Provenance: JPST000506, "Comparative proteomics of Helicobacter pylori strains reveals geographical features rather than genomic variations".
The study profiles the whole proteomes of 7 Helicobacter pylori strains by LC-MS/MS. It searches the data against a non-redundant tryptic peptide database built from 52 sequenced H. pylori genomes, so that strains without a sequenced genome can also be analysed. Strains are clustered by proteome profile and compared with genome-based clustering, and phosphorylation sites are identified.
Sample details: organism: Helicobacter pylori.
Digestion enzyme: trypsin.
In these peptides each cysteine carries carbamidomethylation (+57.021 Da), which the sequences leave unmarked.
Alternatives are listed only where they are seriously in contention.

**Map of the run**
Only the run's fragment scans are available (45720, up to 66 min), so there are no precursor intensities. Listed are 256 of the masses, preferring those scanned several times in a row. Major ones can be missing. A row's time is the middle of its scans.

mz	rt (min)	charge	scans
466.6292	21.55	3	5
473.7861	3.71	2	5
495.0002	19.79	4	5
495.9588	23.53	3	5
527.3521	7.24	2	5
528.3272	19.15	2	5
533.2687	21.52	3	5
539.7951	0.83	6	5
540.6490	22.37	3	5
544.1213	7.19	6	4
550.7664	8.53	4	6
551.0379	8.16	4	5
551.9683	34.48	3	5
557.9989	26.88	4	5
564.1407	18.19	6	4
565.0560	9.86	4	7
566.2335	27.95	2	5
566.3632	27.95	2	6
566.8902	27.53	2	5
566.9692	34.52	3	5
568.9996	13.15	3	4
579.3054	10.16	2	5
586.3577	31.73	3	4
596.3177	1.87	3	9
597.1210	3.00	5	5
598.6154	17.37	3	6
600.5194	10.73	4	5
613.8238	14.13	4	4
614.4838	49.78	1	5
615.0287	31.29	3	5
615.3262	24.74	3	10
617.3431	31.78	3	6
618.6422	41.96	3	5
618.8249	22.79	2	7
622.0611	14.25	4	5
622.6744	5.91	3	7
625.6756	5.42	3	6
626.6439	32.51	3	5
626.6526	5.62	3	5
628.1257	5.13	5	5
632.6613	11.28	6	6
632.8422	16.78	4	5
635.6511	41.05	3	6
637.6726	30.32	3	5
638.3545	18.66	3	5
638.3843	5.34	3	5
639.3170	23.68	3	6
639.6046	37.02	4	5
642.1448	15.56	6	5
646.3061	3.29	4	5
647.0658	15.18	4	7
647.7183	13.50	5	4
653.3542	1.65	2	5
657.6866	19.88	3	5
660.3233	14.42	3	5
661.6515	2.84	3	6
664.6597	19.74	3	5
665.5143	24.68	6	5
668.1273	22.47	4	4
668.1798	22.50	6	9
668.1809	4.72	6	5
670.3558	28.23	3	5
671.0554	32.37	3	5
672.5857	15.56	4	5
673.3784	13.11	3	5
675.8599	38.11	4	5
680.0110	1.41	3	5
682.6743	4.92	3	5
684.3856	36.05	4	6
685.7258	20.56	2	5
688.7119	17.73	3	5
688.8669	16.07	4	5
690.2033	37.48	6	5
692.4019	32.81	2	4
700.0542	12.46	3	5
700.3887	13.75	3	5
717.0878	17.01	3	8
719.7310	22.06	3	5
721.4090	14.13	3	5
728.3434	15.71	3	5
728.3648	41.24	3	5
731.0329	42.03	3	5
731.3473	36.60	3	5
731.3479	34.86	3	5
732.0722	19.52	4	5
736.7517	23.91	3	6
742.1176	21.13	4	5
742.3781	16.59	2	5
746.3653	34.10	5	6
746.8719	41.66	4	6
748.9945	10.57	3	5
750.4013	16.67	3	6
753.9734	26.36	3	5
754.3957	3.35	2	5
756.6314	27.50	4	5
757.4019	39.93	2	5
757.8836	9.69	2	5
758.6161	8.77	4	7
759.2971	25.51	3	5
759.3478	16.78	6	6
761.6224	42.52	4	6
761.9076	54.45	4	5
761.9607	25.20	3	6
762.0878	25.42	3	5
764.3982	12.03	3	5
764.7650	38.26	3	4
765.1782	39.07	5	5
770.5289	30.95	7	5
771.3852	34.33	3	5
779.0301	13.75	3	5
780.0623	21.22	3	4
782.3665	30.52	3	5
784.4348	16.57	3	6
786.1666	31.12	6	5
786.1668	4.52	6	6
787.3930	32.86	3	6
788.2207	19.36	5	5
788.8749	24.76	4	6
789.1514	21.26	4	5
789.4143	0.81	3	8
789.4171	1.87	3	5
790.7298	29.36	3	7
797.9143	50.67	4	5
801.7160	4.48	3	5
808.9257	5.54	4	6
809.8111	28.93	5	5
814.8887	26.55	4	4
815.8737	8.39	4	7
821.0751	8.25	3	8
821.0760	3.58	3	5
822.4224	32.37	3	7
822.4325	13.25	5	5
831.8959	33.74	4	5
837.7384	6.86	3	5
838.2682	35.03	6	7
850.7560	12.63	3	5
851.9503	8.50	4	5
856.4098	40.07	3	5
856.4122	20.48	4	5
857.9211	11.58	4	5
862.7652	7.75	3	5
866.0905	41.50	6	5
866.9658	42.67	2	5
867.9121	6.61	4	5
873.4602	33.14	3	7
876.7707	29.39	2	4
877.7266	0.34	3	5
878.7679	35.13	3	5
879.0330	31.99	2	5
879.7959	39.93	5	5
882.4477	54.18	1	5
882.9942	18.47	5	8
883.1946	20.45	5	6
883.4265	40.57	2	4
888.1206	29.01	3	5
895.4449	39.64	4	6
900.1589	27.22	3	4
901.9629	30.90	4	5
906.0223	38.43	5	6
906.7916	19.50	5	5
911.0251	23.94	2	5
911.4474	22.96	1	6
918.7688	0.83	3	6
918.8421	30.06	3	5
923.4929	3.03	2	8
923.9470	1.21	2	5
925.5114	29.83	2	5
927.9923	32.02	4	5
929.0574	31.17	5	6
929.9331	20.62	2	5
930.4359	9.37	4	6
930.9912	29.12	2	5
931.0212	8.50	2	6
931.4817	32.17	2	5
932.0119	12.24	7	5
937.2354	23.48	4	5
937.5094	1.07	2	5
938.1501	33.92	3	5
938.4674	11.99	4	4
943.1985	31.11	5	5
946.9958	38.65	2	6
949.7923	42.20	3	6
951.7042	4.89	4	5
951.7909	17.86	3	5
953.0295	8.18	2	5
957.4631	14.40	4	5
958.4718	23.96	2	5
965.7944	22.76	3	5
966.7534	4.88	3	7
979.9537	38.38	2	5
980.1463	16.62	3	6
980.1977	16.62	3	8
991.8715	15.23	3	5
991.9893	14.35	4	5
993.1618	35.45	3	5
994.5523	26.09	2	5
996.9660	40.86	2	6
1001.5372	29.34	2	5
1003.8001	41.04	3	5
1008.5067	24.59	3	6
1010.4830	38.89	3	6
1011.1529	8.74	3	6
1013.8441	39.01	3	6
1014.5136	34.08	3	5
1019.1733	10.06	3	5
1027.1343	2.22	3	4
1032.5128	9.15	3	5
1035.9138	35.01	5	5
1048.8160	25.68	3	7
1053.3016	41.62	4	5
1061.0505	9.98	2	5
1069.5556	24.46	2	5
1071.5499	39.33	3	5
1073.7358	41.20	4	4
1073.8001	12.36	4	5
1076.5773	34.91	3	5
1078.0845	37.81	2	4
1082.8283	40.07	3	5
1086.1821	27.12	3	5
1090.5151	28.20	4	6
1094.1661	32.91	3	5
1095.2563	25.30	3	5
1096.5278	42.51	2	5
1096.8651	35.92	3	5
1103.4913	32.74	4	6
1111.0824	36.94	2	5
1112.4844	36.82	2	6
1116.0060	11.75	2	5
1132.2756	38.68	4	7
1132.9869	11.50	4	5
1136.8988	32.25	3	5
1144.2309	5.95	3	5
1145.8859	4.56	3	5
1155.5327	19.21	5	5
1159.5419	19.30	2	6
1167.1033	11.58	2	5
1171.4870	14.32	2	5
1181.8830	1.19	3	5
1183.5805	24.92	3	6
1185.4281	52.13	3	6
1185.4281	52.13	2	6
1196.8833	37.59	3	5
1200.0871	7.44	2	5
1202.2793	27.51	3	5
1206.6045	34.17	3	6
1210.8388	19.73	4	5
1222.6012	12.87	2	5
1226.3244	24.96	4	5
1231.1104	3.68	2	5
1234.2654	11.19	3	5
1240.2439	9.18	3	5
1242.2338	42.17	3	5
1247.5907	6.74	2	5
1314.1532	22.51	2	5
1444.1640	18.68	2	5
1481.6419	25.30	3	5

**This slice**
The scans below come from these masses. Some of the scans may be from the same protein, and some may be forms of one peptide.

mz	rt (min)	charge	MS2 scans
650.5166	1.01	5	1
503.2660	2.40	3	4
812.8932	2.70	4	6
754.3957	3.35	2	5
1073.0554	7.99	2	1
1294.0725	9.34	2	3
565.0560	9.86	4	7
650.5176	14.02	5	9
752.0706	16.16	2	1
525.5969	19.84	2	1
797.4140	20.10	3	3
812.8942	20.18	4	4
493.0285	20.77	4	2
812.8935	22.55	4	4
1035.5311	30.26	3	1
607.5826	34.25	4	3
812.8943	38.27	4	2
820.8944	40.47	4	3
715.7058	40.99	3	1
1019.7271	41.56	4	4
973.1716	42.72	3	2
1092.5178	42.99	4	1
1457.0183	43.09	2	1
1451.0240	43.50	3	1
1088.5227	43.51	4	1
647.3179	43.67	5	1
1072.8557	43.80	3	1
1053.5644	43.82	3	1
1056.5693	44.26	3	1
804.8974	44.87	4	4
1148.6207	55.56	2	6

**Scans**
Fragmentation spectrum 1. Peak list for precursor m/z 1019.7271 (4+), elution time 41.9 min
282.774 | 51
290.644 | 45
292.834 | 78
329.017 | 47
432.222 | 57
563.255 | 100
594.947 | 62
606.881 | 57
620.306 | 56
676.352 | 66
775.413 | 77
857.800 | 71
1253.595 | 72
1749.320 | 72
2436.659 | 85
Annotated peaks:
- 432.222: y4
- 563.255: y5
- 676.352: y6
- 775.413: y7
Best candidate: TIHSHMVLDSYYSATVGSFVGADFNEDENIVIMGNNK picked at isotope +1
Reliability: 45%
Competing matches: TIHSHM[+15.9949]VLDSYYSATVGAFVGADFNEDENIVIMGNNK picked at isotope +1 (prob. 15%); none of these (prob. 40%)
Different peptides fit this precursor.
From: Disulfide bond formation protein B (HGK51_02920, A0ABD7CBW6), if the peptide is right

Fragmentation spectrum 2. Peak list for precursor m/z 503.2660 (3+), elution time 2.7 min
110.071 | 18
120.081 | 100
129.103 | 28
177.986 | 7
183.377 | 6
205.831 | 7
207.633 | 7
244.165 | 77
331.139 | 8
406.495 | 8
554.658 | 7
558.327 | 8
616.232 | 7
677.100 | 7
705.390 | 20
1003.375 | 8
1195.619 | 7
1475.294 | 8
Annotated peaks:
- 244.165: y2
- 558.327: y5
- 705.390: y6
- 129.103: y1-H2O
- 120.081: immonium F
Best candidate: ETLMQSLFNSIPK
Reliability: 90%
Competing matches: n/a
From: Carbon-nitrogen hydrolase family protein (HG562_07355, A0AAE7TRI7)

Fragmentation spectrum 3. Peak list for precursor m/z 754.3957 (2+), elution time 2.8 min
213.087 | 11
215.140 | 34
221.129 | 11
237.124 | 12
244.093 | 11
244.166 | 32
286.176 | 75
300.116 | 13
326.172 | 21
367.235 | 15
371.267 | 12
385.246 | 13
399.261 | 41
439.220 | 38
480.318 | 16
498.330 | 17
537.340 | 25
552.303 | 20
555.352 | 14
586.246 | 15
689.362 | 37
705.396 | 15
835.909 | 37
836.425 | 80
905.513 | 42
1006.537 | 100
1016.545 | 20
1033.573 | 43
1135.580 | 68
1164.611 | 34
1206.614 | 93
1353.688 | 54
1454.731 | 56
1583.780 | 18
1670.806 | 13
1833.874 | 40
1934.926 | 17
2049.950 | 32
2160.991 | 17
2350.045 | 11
Annotated peaks:
- 244.166: y2
- 705.396: y6
- 905.513: y8
- 1033.573: y9
- 1164.611: y10
- 1016.545: y9-NH3
- 213.087: b2-H2O
- 326.172: b3-H2O
Best candidate: ETLMQSLFNSIPK
Reliability: 90%
Competing matches: n/a
From: Carbon-nitrogen hydrolase family protein (HG562_07355, A0AAE7TRI7)
Probably mixed in: TIALVGLGDQDTYSETFAEGIFHIYEK (4+, m/z 755.13): b2 215.140, b3 286.176, b4 399.261, y3 439.220, b5 498.330, y4 552.303, b6 555.352, y5 689.362, y8 1006.537, y9 1135.580, y10 1206.614, y11 1353.688, y12 1454.731, y13 1583.780, y14 1670.806, y15 1833.874, y16 1934.926, y17 2049.950

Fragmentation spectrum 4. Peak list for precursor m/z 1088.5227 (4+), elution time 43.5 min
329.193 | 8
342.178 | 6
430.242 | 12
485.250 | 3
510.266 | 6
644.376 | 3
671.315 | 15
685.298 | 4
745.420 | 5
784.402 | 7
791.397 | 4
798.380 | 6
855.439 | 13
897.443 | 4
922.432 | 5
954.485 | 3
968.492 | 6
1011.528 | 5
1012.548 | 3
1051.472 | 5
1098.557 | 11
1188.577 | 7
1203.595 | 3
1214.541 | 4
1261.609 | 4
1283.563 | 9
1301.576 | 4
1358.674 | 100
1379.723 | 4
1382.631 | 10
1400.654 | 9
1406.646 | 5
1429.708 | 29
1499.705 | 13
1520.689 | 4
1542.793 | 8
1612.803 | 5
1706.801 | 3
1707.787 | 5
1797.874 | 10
Annotated peaks:
- 485.250: y3
- 671.315: y5
- 784.402: y6
- 855.439: y7
- 1011.528: y9
- 1098.557: y10
- 1261.609: y11
- 1358.674: y12
- 1429.708: y13
- 1542.793: y14
- 791.397: b7
- 922.432: b8
- 1051.472: b9
- 1214.541: b10
- 1301.576: b11
- 1400.654: b12
- 1499.705: b13
- 1612.803: b14
- 1797.874: b16
- 1706.801: y32-NH3++
- 1283.563: b11-H2O
- 1382.631: b12-H2O
- 798.380: b14-NH3++
Best candidate: KLEEYGAMEYSVVINASASDSAAMQYLAPYSGVAIGEYFR
Reliability: 90%
Competing matches: n/a
From: a variant or close relative of ATP synthase subunit alpha (atpA, P55987)

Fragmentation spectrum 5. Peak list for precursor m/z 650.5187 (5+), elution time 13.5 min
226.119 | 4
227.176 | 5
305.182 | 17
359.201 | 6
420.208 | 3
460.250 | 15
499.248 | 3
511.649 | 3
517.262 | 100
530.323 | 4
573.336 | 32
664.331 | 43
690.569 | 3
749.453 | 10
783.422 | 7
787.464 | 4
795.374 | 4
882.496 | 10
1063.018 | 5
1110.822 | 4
Annotated peaks:
- 305.182: y3
- 420.208: y4
- 517.262: y5
- 664.331: y6
- 795.374: y7
- 783.422: b7
- 882.496: b8
- 499.248: y5-H2O
Best candidate: TLLKPDDVM[+15.9949]DGVASM[+15.9949]IHEVGIEAMFPDGTK
Reliability: 40%
Competing matches: TLLKPDDVMDGVASM[+15.9949]IHEVGIEAM[+15.9949]FPDGTK (prob. 10%); TLLKPDDVM[+15.9949]DGVASMIHEVGIEAM[+15.9949]FPDGTK (prob. 10%); none of these (prob. 40%)
The site of the modification is ambiguous.
From: Urease subunit alpha (ureA, Q9ZMZ4), if the peptide is right
Probably mixed in: LIADSIAMFEATLITPSR (3+, m/z 650.35): b2 227.176, y3 359.201, y4 460.250, y5 573.336, y7 787.464

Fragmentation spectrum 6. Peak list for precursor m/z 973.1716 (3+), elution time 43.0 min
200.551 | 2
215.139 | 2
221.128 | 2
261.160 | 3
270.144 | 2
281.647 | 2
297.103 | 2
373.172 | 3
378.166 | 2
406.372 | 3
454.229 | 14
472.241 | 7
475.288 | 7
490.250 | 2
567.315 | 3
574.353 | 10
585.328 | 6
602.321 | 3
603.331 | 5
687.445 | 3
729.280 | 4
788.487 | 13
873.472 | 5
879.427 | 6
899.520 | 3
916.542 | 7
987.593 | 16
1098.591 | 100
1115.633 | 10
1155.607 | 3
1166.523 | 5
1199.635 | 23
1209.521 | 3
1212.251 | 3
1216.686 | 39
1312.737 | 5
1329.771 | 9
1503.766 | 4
Annotated peaks:
- 602.321: y5
- 873.472: y8
- 1098.591: y10
- 1199.635: y11
- 1312.737: y12
- 261.160: b2
- 215.139: internal LT
Best candidate: IFESQM[+15.9949]LNGEIEVVLTPQGTLAENLR
Reliability: 60%
Competing matches: none of these (prob. 40%)
From: Succinyl-CoA:3-ketoacid coenzyme A transferase subunit A (scoA, Q9ZLE3), if the peptide is right

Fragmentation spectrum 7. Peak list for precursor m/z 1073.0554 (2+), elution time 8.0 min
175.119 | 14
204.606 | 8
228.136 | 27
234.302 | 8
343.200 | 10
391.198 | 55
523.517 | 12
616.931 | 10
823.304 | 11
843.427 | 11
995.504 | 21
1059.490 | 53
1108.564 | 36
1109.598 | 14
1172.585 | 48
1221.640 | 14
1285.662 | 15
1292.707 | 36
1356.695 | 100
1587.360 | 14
Annotated peaks:
- 175.119: y1
- 1059.490: y9
- 1172.585: y10
- 1285.662: y11
- 1356.695: y12
- 228.136: b2
- 391.198: b3
- 843.427: b8-NH3
Best candidate: LNYVEAVALISAHIM[+15.9949]EEAR
Reliability: 90%
Competing matches: n/a
From: Urease subunit alpha (ureA, Q9ZMZ4)

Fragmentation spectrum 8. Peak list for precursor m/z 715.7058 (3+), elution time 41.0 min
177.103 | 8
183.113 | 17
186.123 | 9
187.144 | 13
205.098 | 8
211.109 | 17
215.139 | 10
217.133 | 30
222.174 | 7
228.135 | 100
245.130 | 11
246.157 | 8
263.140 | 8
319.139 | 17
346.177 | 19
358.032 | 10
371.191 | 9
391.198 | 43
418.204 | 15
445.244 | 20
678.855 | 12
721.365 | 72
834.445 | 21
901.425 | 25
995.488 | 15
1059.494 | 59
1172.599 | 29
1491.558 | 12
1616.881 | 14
The same neutral mass as scan 7, in a different charge state, but 33 min later. The peaks in common include that scan's b2, b3 and y9.
Annotated peaks:
- 246.157: y2
- 901.425: y7
- 1059.494: y9
- 678.855: y12++
- 228.135: b2
- 391.198: b3
- 995.488: y9-CH4SO
- 211.109: b2-NH3
- 263.140: internal YV
- 371.191: internal EAVA
Best candidate: LNYVEAVALISAHIM[+15.9949]EEAR
Reliability: 90%
Competing matches: n/a
From: Urease subunit alpha (ureA, Q9ZMZ4)

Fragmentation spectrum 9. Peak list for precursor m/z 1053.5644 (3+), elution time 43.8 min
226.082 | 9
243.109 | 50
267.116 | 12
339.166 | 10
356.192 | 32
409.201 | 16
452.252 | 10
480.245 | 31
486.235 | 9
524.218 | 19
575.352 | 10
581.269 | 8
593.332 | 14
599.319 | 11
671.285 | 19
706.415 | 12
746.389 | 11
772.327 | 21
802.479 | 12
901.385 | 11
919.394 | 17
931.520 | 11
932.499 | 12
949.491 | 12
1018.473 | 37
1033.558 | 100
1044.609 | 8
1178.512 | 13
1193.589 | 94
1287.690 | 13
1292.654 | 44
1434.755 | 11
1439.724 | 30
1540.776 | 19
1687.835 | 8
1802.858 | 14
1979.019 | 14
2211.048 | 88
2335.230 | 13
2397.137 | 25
Annotated peaks:
- 575.352: y5
- 802.479: y7
- 931.520: y8
- 1044.609: y9
- 1287.690: y11
- 1434.755: y12
- 1979.019: y17
- 2335.230: y20
- 581.269: b6-NH3
Best candidate: LNANNALIIDKPSVNFFDQLENIITSVR
Reliability: 90%
Competing matches: n/a
From: a variant or close relative of Flagellar hook-associated protein FlgL (flgL, A0A7K1NYG8)

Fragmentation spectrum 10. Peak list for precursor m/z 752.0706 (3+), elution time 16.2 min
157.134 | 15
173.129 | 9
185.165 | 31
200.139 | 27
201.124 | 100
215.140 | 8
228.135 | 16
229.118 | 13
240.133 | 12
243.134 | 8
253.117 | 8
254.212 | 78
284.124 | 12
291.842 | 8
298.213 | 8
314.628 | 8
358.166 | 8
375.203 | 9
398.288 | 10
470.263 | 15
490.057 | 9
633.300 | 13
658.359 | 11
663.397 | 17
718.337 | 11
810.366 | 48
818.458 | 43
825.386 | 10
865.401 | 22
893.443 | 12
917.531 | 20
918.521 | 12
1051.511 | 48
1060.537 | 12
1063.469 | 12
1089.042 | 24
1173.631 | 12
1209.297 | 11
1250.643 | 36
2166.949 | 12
Annotated peaks: no assignments
Best candidate: not identified

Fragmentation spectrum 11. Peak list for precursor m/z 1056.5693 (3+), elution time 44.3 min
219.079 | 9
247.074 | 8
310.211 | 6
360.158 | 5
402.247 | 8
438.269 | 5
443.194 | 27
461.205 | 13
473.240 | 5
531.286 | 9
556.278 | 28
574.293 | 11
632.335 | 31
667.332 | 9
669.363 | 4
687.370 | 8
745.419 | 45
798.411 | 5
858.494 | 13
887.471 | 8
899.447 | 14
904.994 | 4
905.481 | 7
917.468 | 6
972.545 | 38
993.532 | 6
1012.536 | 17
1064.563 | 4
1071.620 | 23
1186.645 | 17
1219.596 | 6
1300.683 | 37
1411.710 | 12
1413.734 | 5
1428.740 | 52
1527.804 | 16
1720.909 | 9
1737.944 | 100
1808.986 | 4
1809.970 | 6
Annotated peaks:
- 402.247: y3
- 531.286: y4
- 632.335: y5
- 745.419: y6
- 858.494: y7
- 972.545: y8
- 1071.620: y9
- 1186.645: y10
- 1300.683: y11
- 1428.740: y12
- 1737.944: y15
- 1808.986: y16
- 904.994: y16++
- 247.074: b2
- 360.158: b3
- 461.205: b4
- 574.293: b5
- 687.370: b6
- 917.468: b8
- 1527.804: b14
- 1411.710: y12-NH3
- 1720.909: y15-NH3
- 443.194: b4-H2O
- 556.278: b5-H2O
- 669.363: b6-H2O
- 798.411: b7-H2O
- 899.447: b8-H2O
- 1012.536: b9-H2O
- 219.079: a2
- 310.211: internal PLV
- 438.269: internal PLVQ
Best candidate: DMLTILETITDIAPLVQNDVNILTEQVR
Reliability: 99%
Competing matches: n/a
From: Flagellar biosynthesis protein FlhA (flhA, O06758)

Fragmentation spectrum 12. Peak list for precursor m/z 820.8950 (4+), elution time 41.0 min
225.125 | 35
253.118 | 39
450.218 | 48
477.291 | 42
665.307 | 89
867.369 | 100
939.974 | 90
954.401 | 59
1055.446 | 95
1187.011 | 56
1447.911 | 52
Annotated peaks:
- 450.218: y4
- 665.307: y6
- 867.369: y8
- 954.401: y9
- 1055.446: y10
- 939.974: b17++
- 477.291: b4-H2O
Best candidate: IRPQTIAAEDTLHDM[+15.9949]GIFSITSSDSQAM[+15.9949]GR
Reliability: 60%
Competing matches: none of these (prob. 40%)
From: Urease subunit beta (ureB, P69996), if the peptide is right

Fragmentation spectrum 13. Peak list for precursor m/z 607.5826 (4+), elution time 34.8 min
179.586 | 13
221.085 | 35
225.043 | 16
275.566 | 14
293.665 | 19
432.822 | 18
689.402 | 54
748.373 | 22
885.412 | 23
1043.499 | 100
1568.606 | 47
Annotated peaks:
- 748.373: y6
- 885.412: y7
- 1043.499: y9
- 689.402: b6
- 179.586: y3-NH3++
Best candidate: GIKLNYVEAVALISAHIMEEAR
Reliability: 60%
Competing matches: none of these (prob. 40%)
From: Urease subunit alpha (ureA, Q9ZMZ4), if the peptide is right

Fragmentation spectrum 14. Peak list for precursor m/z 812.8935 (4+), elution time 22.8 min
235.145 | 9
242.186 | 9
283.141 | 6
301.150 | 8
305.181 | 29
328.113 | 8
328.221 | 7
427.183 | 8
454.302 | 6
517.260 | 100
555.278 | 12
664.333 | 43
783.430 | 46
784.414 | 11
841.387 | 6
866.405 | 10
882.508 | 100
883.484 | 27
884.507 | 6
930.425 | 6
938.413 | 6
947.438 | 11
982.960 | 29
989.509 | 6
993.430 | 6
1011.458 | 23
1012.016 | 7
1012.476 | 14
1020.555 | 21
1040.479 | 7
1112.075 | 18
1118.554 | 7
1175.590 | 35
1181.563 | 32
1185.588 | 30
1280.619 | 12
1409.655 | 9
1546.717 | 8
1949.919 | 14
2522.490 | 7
Annotated peaks:
- 305.181: y3
- 517.260: y5
- 664.333: y6
- 1011.458: y9
- 1181.563: y11
- 1280.619: y12
- 1409.655: y13
- 1546.717: y14
- 947.438: y17++
- 982.960: y18++
- 328.221: b3
- 783.430: b7
- 882.508: b8
- 1185.588: b11
- 993.430: y9-H2O
- 1175.590: b22-NH3++
- 242.186: internal LK
- 328.113: internal PDD
- 427.183: internal PDDV
Best candidate: TLLKPDDVMDGVASM[+15.9949]IHEVGIEAM[+15.9949]FPDGTK
Reliability: 90%
Competing matches: n/a
From: Urease subunit alpha (ureA, Q9ZMZ4)

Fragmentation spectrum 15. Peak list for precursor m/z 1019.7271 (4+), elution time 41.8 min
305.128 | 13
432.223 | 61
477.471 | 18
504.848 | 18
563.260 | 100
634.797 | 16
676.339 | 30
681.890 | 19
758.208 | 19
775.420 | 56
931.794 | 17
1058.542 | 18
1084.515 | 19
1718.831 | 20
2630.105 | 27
Annotated peaks:
- 432.223: y4
- 563.260: y5
- 676.339: y6
- 775.420: y7
Best candidate: TIHSHMVLDSYYSATVGSFVGADFNEDENIVIMGNNK picked at isotope +1
Reliability: 45%
Competing matches: TIHSHM[+15.9949]VLDSYYSATVGAFVGADFNEDENIVIMGNNK picked at isotope +1 (prob. 15%); none of these (prob. 40%)
Different peptides fit this precursor.
From: Disulfide bond formation protein B (HGK51_02920, A0ABD7CBW6), if the peptide is right

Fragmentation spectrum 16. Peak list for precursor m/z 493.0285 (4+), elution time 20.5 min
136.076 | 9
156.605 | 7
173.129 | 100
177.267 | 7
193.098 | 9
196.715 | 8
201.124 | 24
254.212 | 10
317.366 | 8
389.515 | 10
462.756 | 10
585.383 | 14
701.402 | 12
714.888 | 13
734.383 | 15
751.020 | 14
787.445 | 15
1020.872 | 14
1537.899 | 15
Annotated peaks:
- 787.445: y7
- 462.756: y8++
- 201.124: b2
- 173.129: a2
- 136.076: immonium Y
Best candidate: SLLDLAVGYIHSGVFLHK
Reliability: 60%
Competing matches: none of these (prob. 40%)
From: DNA primase (dnaG, A0A1A9H6I8), if the peptide is right

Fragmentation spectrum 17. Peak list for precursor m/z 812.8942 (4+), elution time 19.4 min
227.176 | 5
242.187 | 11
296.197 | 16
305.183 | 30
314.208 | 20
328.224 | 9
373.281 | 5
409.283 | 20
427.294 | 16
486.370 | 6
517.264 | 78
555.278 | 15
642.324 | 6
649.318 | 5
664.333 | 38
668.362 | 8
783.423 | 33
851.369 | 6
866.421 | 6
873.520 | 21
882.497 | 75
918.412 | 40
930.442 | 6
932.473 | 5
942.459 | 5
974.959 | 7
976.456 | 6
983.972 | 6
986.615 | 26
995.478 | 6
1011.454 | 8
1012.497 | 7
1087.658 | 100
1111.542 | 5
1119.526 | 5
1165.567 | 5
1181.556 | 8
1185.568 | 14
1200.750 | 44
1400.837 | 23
The same precursor as scan 14, but 3 min earlier. The peaks in common include scan 14's b3, b7, b8, y3, y5, y6, y9 and y11.
Annotated peaks:
- 305.183: y3
- 517.264: y5
- 664.333: y6
- 1011.454: y9
- 1181.556: y11
- 328.224: b3
- 783.423: b7
- 882.497: b8
- 1111.542: b10-NH3
- 976.456: b18-NH3++
- 227.176: internal LL
- 242.187: internal LK
Best candidate: TLLKPDDVMDGVASM[+15.9949]IHEVGIEAM[+15.9949]FPDGTK
Reliability: 55%
Competing matches: TLLKPDDVM[+15.9949]DGVASMIHEVGIEAM[+15.9949]FPDGTK (prob. 30%); TLLKPDDVM[+15.9949]DGVASM[+15.9949]IHEVGIEAMFPDGTK (prob. 5%)
The site of the modification is ambiguous.
From: Urease subunit alpha (ureA, Q9ZMZ4)

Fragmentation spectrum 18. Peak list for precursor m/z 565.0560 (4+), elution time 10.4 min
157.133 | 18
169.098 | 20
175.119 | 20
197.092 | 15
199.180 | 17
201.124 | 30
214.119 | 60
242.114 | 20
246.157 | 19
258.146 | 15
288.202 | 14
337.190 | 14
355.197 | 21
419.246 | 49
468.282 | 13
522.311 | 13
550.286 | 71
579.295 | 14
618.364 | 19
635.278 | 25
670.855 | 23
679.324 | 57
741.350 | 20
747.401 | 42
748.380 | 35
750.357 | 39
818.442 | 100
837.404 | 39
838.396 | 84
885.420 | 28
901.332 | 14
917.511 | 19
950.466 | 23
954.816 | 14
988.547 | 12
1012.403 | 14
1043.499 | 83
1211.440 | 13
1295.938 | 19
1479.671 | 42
Annotated peaks:
- 175.119: y1
- 246.157: y2
- 635.278: y5
- 885.420: y7
- 1043.499: y9
- 670.855: y12++
- 618.364: b5
- 747.401: b6
- 818.442: b7
- 917.511: b8
- 988.547: b9
Best candidate: KLNYVEAVALISAHIMEEAR
Reliability: 99%
Competing matches: n/a
From: Urease subunit alpha (ureA, Q9ZMZ4)

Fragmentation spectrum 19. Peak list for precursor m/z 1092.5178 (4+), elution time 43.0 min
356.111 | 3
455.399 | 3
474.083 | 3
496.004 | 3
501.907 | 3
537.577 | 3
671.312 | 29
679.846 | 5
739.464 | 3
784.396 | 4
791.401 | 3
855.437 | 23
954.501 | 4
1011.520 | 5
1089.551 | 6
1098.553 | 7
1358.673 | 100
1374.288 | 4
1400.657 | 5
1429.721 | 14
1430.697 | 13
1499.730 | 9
Compared with scan 4, this peptide measures about 15.98 Da heavier. The peaks in common include that scan's b13, y5, y6, y7, y9, y10, y12 and y13.
Annotated peaks:
- 671.312: y5
- 784.396: y6
- 855.437: y7
- 954.501: y8
- 1011.520: y9
- 1098.553: y10
- 1358.673: y12
- 679.846: y12++
- 1429.721: y13
- 791.401: b7
- 1400.657: b12
- 1499.730: b13
Best candidate: KLEEYGAMEYSVVINASASDSAAM[+15.9949]QYLAPYSGVAIGEYFR
Reliability: 80%
Competing matches: KLEEYGAM[+15.9949]EYSVVINASASDSAAMQYLAPYSGVAIGEYFR (prob. 5%)
The site of the modification is ambiguous.
From: a variant or close relative of ATP synthase subunit alpha (atpA, P55987)

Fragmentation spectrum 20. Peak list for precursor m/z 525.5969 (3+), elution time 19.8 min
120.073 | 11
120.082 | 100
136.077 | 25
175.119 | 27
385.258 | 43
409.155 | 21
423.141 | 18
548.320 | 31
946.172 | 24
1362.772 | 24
Annotated peaks:
- 175.119: y1
- 385.258: y3
- 548.320: y4
- 409.155: b3
- 120.082: immonium F
- 136.077: immonium Y
Best candidate: M[+15.9949]NFLEDLFYPLR picked at isotope +1
Reliability: 90%
Competing matches: n/a
From: Coenzyme A biosynthesis bifunctional protein CoaBC (coaBC, A0ABD7CDD0)

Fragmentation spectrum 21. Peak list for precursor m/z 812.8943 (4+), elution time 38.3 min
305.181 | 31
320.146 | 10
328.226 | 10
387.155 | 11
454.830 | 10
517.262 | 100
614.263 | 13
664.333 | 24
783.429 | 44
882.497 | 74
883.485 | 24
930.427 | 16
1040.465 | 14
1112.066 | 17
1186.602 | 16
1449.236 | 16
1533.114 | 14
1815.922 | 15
Annotated peaks:
- 305.181: y3
- 517.262: y5
- 664.333: y6
- 328.226: b3
- 783.429: b7
- 882.497: b8
Best candidate: TLLKPDDVMDGVASM[+15.9949]IHEVGIEAM[+15.9949]FPDGTK
Reliability: 35%
Competing matches: TLLKPDDVM[+15.9949]DGVASMIHEVGIEAM[+15.9949]FPDGTK (prob. 15%); TLLKPDDVM[+15.9949]DGVASM[+15.9949]IHEVGIEAMFPDGTK (prob. 10%); none of these (prob. 40%)
The site of the modification is ambiguous.
From: Urease subunit alpha (ureA, Q9ZMZ4), if the peptide is right

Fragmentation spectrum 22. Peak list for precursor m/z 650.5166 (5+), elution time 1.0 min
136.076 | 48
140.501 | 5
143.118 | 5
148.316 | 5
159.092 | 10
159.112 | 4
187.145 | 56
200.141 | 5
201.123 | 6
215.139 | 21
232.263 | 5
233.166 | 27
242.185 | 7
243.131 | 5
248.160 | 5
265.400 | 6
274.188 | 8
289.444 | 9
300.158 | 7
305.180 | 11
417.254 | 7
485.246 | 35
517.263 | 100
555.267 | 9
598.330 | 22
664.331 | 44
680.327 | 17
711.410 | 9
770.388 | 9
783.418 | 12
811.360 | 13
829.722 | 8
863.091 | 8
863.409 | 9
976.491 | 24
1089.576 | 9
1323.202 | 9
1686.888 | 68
Annotated peaks:
- 248.160: y2
- 305.180: y3
- 517.263: y5
- 664.331: y6
- 811.360: y7
- 215.139: b2
- 783.418: b7
- 187.145: a2
Best candidate: TLLKPDDVM[+15.9949]DGVASMIHEVGIEAM[+15.9949]FPDGTK
Reliability: 35%
Competing matches: TLLKPDDVMDGVASM[+15.9949]IHEVGIEAM[+15.9949]FPDGTK (prob. 25%); none of these (prob. 40%)
The site of the modification is ambiguous.
From: Urease subunit alpha (ureA, Q9ZMZ4), if the peptide is right

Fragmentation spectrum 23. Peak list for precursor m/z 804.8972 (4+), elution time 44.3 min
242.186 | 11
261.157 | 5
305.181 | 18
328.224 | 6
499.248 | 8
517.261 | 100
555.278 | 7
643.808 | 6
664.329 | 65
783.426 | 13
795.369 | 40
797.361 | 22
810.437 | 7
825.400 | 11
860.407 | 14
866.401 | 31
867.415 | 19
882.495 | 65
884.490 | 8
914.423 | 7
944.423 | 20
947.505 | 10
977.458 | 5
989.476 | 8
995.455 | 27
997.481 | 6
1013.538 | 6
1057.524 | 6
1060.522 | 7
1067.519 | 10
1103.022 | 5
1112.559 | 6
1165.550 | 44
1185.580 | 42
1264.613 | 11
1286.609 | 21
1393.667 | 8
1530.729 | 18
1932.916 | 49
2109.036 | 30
Relative to scan 14, this peptide measures about 31.99 Da lighter. The peaks in common include scan 14's b3, b7, b8, b11, y3, y5 and y6.
Annotated peaks:
- 305.181: y3
- 517.261: y5
- 664.329: y6
- 795.369: y7
- 866.401: y8
- 995.455: y9
- 1165.550: y11
- 1264.613: y12
- 1393.667: y13
- 1530.729: y14
- 1932.916: y18
- 328.224: b3
- 783.426: b7
- 882.495: b8
- 1013.538: b9
- 1185.580: b11
- 2109.036: b20
- 499.248: y5-H2O
- 977.458: y9-H2O
- 242.186: internal LK
Best candidate: TLLKPDDVMDGVASMIHEVGIEAMFPDGTK
Reliability: 99%
Competing matches: n/a
From: Urease subunit alpha (ureA, Q9ZMZ4)

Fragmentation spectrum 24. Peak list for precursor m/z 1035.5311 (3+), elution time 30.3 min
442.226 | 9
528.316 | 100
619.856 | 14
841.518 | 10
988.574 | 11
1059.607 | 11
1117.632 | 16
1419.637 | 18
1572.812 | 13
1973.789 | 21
Annotated peaks:
- 528.316: y5
- 841.518: y8
- 988.574: y9
- 1059.607: y10
- 1572.812: y15
- 442.226: b4
- 1419.637: b13
Best candidate: LNDVNGSFLEAQMILDNNGAFLSLPNGIK
Reliability: 90%
Competing matches: n/a
From: Flagellar hook-associated protein FlgL (flgL, A0A7K1NYG8)

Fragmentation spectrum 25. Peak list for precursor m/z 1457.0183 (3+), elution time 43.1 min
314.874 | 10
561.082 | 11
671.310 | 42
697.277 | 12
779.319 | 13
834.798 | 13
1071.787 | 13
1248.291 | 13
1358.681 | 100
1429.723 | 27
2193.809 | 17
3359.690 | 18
Annotated peaks:
- 671.310: y5
- 1358.681: y12
- 1429.723: y13
Best candidate: KLEEYGAM[+15.9949]EYSVVIN[+0.9840]ASASDSAAMQYLAPYSGVAIGEYFR picked at isotope +1
Reliability: 40%
Competing matches: KLEEYGAM[+15.9949]EYSVVINASASDSAAMQ[+0.9840]YLAPYSGVAIGEYFR picked at isotope +1 (prob. 10%); none of these (prob. 50%)
From: a variant or close relative of ATP synthase subunit alpha (atpA, P55987), if the peptide is right

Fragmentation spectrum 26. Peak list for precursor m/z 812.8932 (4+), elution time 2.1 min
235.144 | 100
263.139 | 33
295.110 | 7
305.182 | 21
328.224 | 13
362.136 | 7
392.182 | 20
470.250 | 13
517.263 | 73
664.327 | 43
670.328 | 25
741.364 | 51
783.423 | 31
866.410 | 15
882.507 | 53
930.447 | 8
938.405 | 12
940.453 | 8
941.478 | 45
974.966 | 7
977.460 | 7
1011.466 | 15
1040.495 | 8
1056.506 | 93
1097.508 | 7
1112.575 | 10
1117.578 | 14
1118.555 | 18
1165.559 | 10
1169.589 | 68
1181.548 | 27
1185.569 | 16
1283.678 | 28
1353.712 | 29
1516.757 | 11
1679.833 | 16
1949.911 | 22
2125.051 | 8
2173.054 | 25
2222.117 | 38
The same precursor as scan 14, but 21 min earlier. A modification may sit on another residue here, which would move the fragments between the two sites. The peaks in common include scan 14's b3, b7, b8, y3, y5 and y6.
Annotated peaks:
- 305.182: y3
- 517.263: y5
- 664.327: y6
- 866.410: y8
- 1165.559: y11
- 974.966: y18++
- 328.224: b3
- 783.423: b7
- 882.507: b8
- 930.447: y17-H2O++
- 1118.555: b21-H2O++
Best candidate: TLLKPDDVM[+15.9949]DGVASM[+15.9949]IHEVGIEAMFPDGTK
Reliability: 85%
Competing matches: none of these (prob. 15%)
From: Urease subunit alpha (ureA, Q9ZMZ4)
Probably mixed in: YVEYSLYYALIDSLAAEHSAR (3+, m/z 812.07): b2 263.139, b3 392.182, y4 470.250, y6 670.328, y7 741.364, y9 941.478, y10 1056.506, y11 1169.589, y13 1353.712, y15 1679.833

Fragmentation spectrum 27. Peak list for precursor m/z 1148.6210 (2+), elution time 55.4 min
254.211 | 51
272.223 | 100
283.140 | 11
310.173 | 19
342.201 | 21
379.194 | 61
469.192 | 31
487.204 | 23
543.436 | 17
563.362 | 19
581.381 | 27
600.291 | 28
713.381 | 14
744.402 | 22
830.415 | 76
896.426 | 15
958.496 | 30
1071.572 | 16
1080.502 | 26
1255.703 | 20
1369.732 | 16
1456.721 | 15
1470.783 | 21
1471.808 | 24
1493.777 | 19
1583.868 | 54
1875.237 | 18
Annotated peaks:
- 310.173: y2
- 744.402: y6
- 958.496: y8
- 1071.572: y9
- 1255.703: y11
- 1369.732: y12
- 1470.783: y13
- 1583.868: y14
- 487.204: b4
- 600.291: b5
- 713.381: b6
- 469.192: b4-H2O
- 342.201: internal LDL
Best candidate: EELDLIITNALIVDYTGIYK
Reliability: 99%
Competing matches: n/a
From: Urease subunit beta (ureB, P69996)

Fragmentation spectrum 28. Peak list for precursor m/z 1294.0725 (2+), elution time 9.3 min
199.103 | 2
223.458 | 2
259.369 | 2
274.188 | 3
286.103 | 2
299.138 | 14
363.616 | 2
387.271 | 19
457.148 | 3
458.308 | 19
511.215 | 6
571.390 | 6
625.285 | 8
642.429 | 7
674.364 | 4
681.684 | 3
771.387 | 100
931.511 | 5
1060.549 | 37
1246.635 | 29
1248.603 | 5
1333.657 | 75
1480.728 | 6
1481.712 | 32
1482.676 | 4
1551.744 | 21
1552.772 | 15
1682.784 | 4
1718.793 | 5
Annotated peaks:
- 274.188: y2
- 387.271: y3
- 458.308: y4
- 571.390: y5
- 642.429: y6
- 931.511: y8
- 1060.549: y9
- 1246.635: y10
- 1333.657: y11
- 1480.728: y12
- 299.138: a2
Best candidate: YYSESYNEAFSWECEALALVR
Reliability: 99%
Competing matches: n/a
From: Phosphoenolpyruvate synthase (ppsA, P56070)

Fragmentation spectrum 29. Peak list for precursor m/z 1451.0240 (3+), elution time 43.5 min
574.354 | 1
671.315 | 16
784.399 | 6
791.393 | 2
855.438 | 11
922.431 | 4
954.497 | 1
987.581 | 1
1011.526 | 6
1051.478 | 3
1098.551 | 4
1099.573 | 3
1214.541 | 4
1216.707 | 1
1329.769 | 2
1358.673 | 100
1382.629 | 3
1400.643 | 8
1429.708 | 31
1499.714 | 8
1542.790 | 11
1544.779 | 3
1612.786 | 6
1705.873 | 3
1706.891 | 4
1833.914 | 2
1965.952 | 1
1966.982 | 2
Same neutral mass as scan 4, in a different charge state and at about the same time. Shared peaks include that scan's y5, y6, y7, y9, y10, y12, y13 and y14.
Annotated peaks:
- 671.315: y5
- 784.399: y6
- 855.438: y7
- 954.497: y8
- 1011.526: y9
- 1098.551: y10
- 1358.673: y12
- 1429.708: y13
- 1542.790: y14
- 1705.873: y15
- 1833.914: y16
- 791.393: b7
- 922.431: b8
- 1051.478: b9
- 1214.541: b10
- 1400.643: b12
- 1499.714: b13
- 1612.786: b14
- 1382.629: b12-H2O
Best candidate: KLEEYGAMEYSVVINASASDSAAMQYLAPYSGVAIGEYFR
Reliability: 90%
Competing matches: n/a
From: a variant or close relative of ATP synthase subunit alpha (atpA, P55987)

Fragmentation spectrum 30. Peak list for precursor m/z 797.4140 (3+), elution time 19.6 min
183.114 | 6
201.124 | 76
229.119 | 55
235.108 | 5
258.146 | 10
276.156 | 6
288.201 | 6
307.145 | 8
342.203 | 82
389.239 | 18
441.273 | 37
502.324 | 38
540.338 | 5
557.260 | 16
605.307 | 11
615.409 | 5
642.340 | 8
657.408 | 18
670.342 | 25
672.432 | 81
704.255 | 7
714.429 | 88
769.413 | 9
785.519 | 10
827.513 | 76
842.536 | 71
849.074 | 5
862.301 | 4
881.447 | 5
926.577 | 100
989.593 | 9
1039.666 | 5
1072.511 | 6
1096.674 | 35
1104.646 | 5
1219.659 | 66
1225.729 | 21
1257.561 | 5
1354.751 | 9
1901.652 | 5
Annotated peaks:
- 276.156: y2
- 389.239: y3
- 502.324: y4
- 615.409: y5
- 672.432: y6
- 785.519: y7
- 842.536: y8
- 1219.659: y11
- 229.119: b2
- 342.203: b3
- 441.273: b4
- 540.338: b5
- 1072.511: b10
- 258.146: y2-H2O
- 201.124: a2
Best candidate: DLIVVSNNCGVDDFGLGILLEK
Reliability: 99%
Competing matches: n/a
From: Succinyl-CoA:3-ketoacid coenzyme A transferase subunit A (scoA, Q9ZLE3)

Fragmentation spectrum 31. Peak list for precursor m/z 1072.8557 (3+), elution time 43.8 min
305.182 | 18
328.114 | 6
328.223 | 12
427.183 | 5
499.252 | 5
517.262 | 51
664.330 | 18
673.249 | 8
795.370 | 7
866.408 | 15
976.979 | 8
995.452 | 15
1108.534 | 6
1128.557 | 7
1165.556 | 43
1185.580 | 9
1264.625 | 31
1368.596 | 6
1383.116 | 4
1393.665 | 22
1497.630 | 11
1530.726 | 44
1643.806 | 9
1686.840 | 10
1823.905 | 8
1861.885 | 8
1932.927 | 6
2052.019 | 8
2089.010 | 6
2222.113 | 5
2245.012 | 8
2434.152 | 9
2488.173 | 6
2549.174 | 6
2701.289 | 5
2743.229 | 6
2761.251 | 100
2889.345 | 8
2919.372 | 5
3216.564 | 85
The same neutral mass as scan 23, at another charge. The peaks in common include scan 23's y7, y8, y9, y11, y12, y13, y14 and y18.
Annotated peaks:
- 305.182: y3
- 517.262: y5
- 664.330: y6
- 795.370: y7
- 866.408: y8
- 995.452: y9
- 1108.534: y10
- 1165.556: y11
- 1264.625: y12
- 1393.665: y13
- 1530.726: y14
- 1643.806: y15
- 1861.885: y17
- 1932.927: y18
- 2089.010: y20
- 2434.152: y23
- 2549.174: y24
- 2761.251: y26
- 2889.345: y27
- 328.223: b3
- 1128.557: b10
- 1185.580: b11
- 1686.840: b16
- 1823.905: b17
- 976.979: b18++
- 2052.019: b19
- 2222.113: b21
- 499.252: y5-H2O
- 2743.229: y26-H2O
- 3216.564: p
- 328.114: internal PDD
- 427.183: internal PDDV
- 673.249: internal PDDVMD
Best candidate: TLLKPDDVMDGVASMIHEVGIEAMFPDGTK
Reliability: 99%
Competing matches: n/a
From: Urease subunit alpha (ureA, Q9ZMZ4)

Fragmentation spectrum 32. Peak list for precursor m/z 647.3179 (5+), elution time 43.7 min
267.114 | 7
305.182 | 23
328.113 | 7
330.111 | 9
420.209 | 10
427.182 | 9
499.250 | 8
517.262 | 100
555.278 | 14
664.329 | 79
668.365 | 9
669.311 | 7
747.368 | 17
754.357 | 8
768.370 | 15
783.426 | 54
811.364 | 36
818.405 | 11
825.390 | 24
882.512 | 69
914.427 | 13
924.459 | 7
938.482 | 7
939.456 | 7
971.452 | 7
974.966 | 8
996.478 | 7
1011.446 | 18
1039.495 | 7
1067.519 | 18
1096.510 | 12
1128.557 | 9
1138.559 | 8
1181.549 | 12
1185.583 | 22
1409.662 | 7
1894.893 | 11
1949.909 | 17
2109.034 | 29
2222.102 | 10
Compared with scan 26, the neutral mass is about 15.99 Da lighter. Shared peaks include scan 26's b7, y3, y5, y6 and y18++.
Annotated peaks:
- 305.182: y3
- 420.209: y4
- 517.262: y5
- 664.329: y6
- 811.364: y7
- 1011.446: y9
- 1181.549: y11
- 1409.662: y13
- 974.966: y18++
- 783.426: b7
- 1128.557: b10
- 1185.583: b11
- 2109.034: b20
- 2222.102: b21
- 499.250: y5-H2O
- 747.368: y7-CH4SO
- 818.405: y8-CH4SO
- 328.113: internal PDD
- 427.182: internal PDDV
Best candidate: TLLKPDDVMDGVASMIHEVGIEAM[+15.9949]FPDGTK
Reliability: 90%
Competing matches: n/a
From: Urease subunit alpha (ureA, Q9ZMZ4)

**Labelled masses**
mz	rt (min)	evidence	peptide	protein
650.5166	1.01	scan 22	TLLKPDDVM[+15.9949]DGVASMIHEVGIEAM[+15.9949]FPDGTK (only a guess)	ureA, if the peptide is right
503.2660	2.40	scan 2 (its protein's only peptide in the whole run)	ETLMQSLFNSIPK	Carbon-nitrogen hydrolase family protein (A0AAE7TRI7) (rests on one peptide)
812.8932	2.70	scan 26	TLLKPDDVM[+15.9949]DGVASM[+15.9949]IHEVGIEAMFPDGTK	ureA
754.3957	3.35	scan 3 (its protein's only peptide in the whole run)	ETLMQSLFNSIPK	Carbon-nitrogen hydrolase family protein (A0AAE7TRI7) (rests on one peptide)
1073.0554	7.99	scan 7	LNYVEAVALISAHIM[+15.9949]EEAR	ureA
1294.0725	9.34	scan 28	YYSESYNEAFSWECEALALVR	ppsA
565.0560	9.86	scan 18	KLNYVEAVALISAHIMEEAR	ureA
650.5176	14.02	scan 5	TLLKPDDVM[+15.9949]DGVASM[+15.9949]IHEVGIEAMFPDGTK (only a guess)	ureA, if the peptide is right
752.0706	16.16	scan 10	unlabelled	-
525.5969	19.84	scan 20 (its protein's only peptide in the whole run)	M[+15.9949]NFLEDLFYPLR picked at isotope +1	coaBC (rests on one peptide)
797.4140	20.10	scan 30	DLIVVSNNCGVDDFGLGILLEK	scoA
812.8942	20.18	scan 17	TLLKPDDVMDGVASM[+15.9949]IHEVGIEAM[+15.9949]FPDGTK (site uncertain)	ureA
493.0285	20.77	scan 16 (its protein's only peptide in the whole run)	SLLDLAVGYIHSGVFLHK (uncertain)	dnaG, if the peptide is right (rests on one peptide)
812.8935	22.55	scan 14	TLLKPDDVMDGVASM[+15.9949]IHEVGIEAM[+15.9949]FPDGTK	ureA
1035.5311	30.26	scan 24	LNDVNGSFLEAQMILDNNGAFLSLPNGIK	flgL
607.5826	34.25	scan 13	GIKLNYVEAVALISAHIMEEAR (uncertain)	ureA, if the peptide is right
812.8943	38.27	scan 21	TLLKPDDVMDGVASM[+15.9949]IHEVGIEAM[+15.9949]FPDGTK (only a guess)	ureA, if the peptide is right
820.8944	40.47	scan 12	IRPQTIAAEDTLHDM[+15.9949]GIFSITSSDSQAM[+15.9949]GR (uncertain)	ureB, if the peptide is right
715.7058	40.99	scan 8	LNYVEAVALISAHIM[+15.9949]EEAR	ureA
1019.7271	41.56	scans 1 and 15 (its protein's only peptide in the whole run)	TIHSHMVLDSYYSATVGSFVGADFNEDENIVIMGNNK picked at isotope +1 (only a guess)	Disulfide bond formation protein B (A0ABD7CBW6), if the peptide is right (rests on one peptide)
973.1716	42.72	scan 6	IFESQM[+15.9949]LNGEIEVVLTPQGTLAENLR (uncertain)	scoA, if the peptide is right
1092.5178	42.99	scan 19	KLEEYGAMEYSVVINASASDSAAM[+15.9949]QYLAPYSGVAIGEYFR (site uncertain)	a variant or close relative of atpA
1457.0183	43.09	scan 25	KLEEYGAM[+15.9949]EYSVVIN[+0.9840]ASASDSAAMQYLAPYSGVAIGEYFR picked at isotope +1 (only a guess)	a variant or close relative of atpA, if the peptide is right
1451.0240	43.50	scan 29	KLEEYGAMEYSVVINASASDSAAMQYLAPYSGVAIGEYFR	a variant or close relative of atpA
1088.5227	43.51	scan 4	KLEEYGAMEYSVVINASASDSAAMQYLAPYSGVAIGEYFR	a variant or close relative of atpA
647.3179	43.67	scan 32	TLLKPDDVMDGVASMIHEVGIEAM[+15.9949]FPDGTK	ureA
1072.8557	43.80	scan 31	TLLKPDDVMDGVASMIHEVGIEAMFPDGTK	ureA
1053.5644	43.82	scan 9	LNANNALIIDKPSVNFFDQLENIITSVR	a variant or close relative of flgL
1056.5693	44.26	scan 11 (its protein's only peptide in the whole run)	DMLTILETITDIAPLVQNDVNILTEQVR	flhA (rests on one peptide)
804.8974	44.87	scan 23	TLLKPDDVMDGVASMIHEVGIEAMFPDGTK	ureA
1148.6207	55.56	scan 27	EELDLIITNALIVDYTGIYK	ureB

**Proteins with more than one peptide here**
- Scans 7, 8, 14, 17, 18, 23, 26, 31 and 32: 3 peptides of Urease subunit alpha (ureA, Q9ZMZ4). These scans cover residues 29-48 and 63-92 of its 238 residues. Scans 5, 13, 21 and 22 may belong here too.
- Scans 9 and 24: 2 peptides of Flagellar hook-associated protein FlgL (flgL, A0A7K1NYG8) or of its close relatives.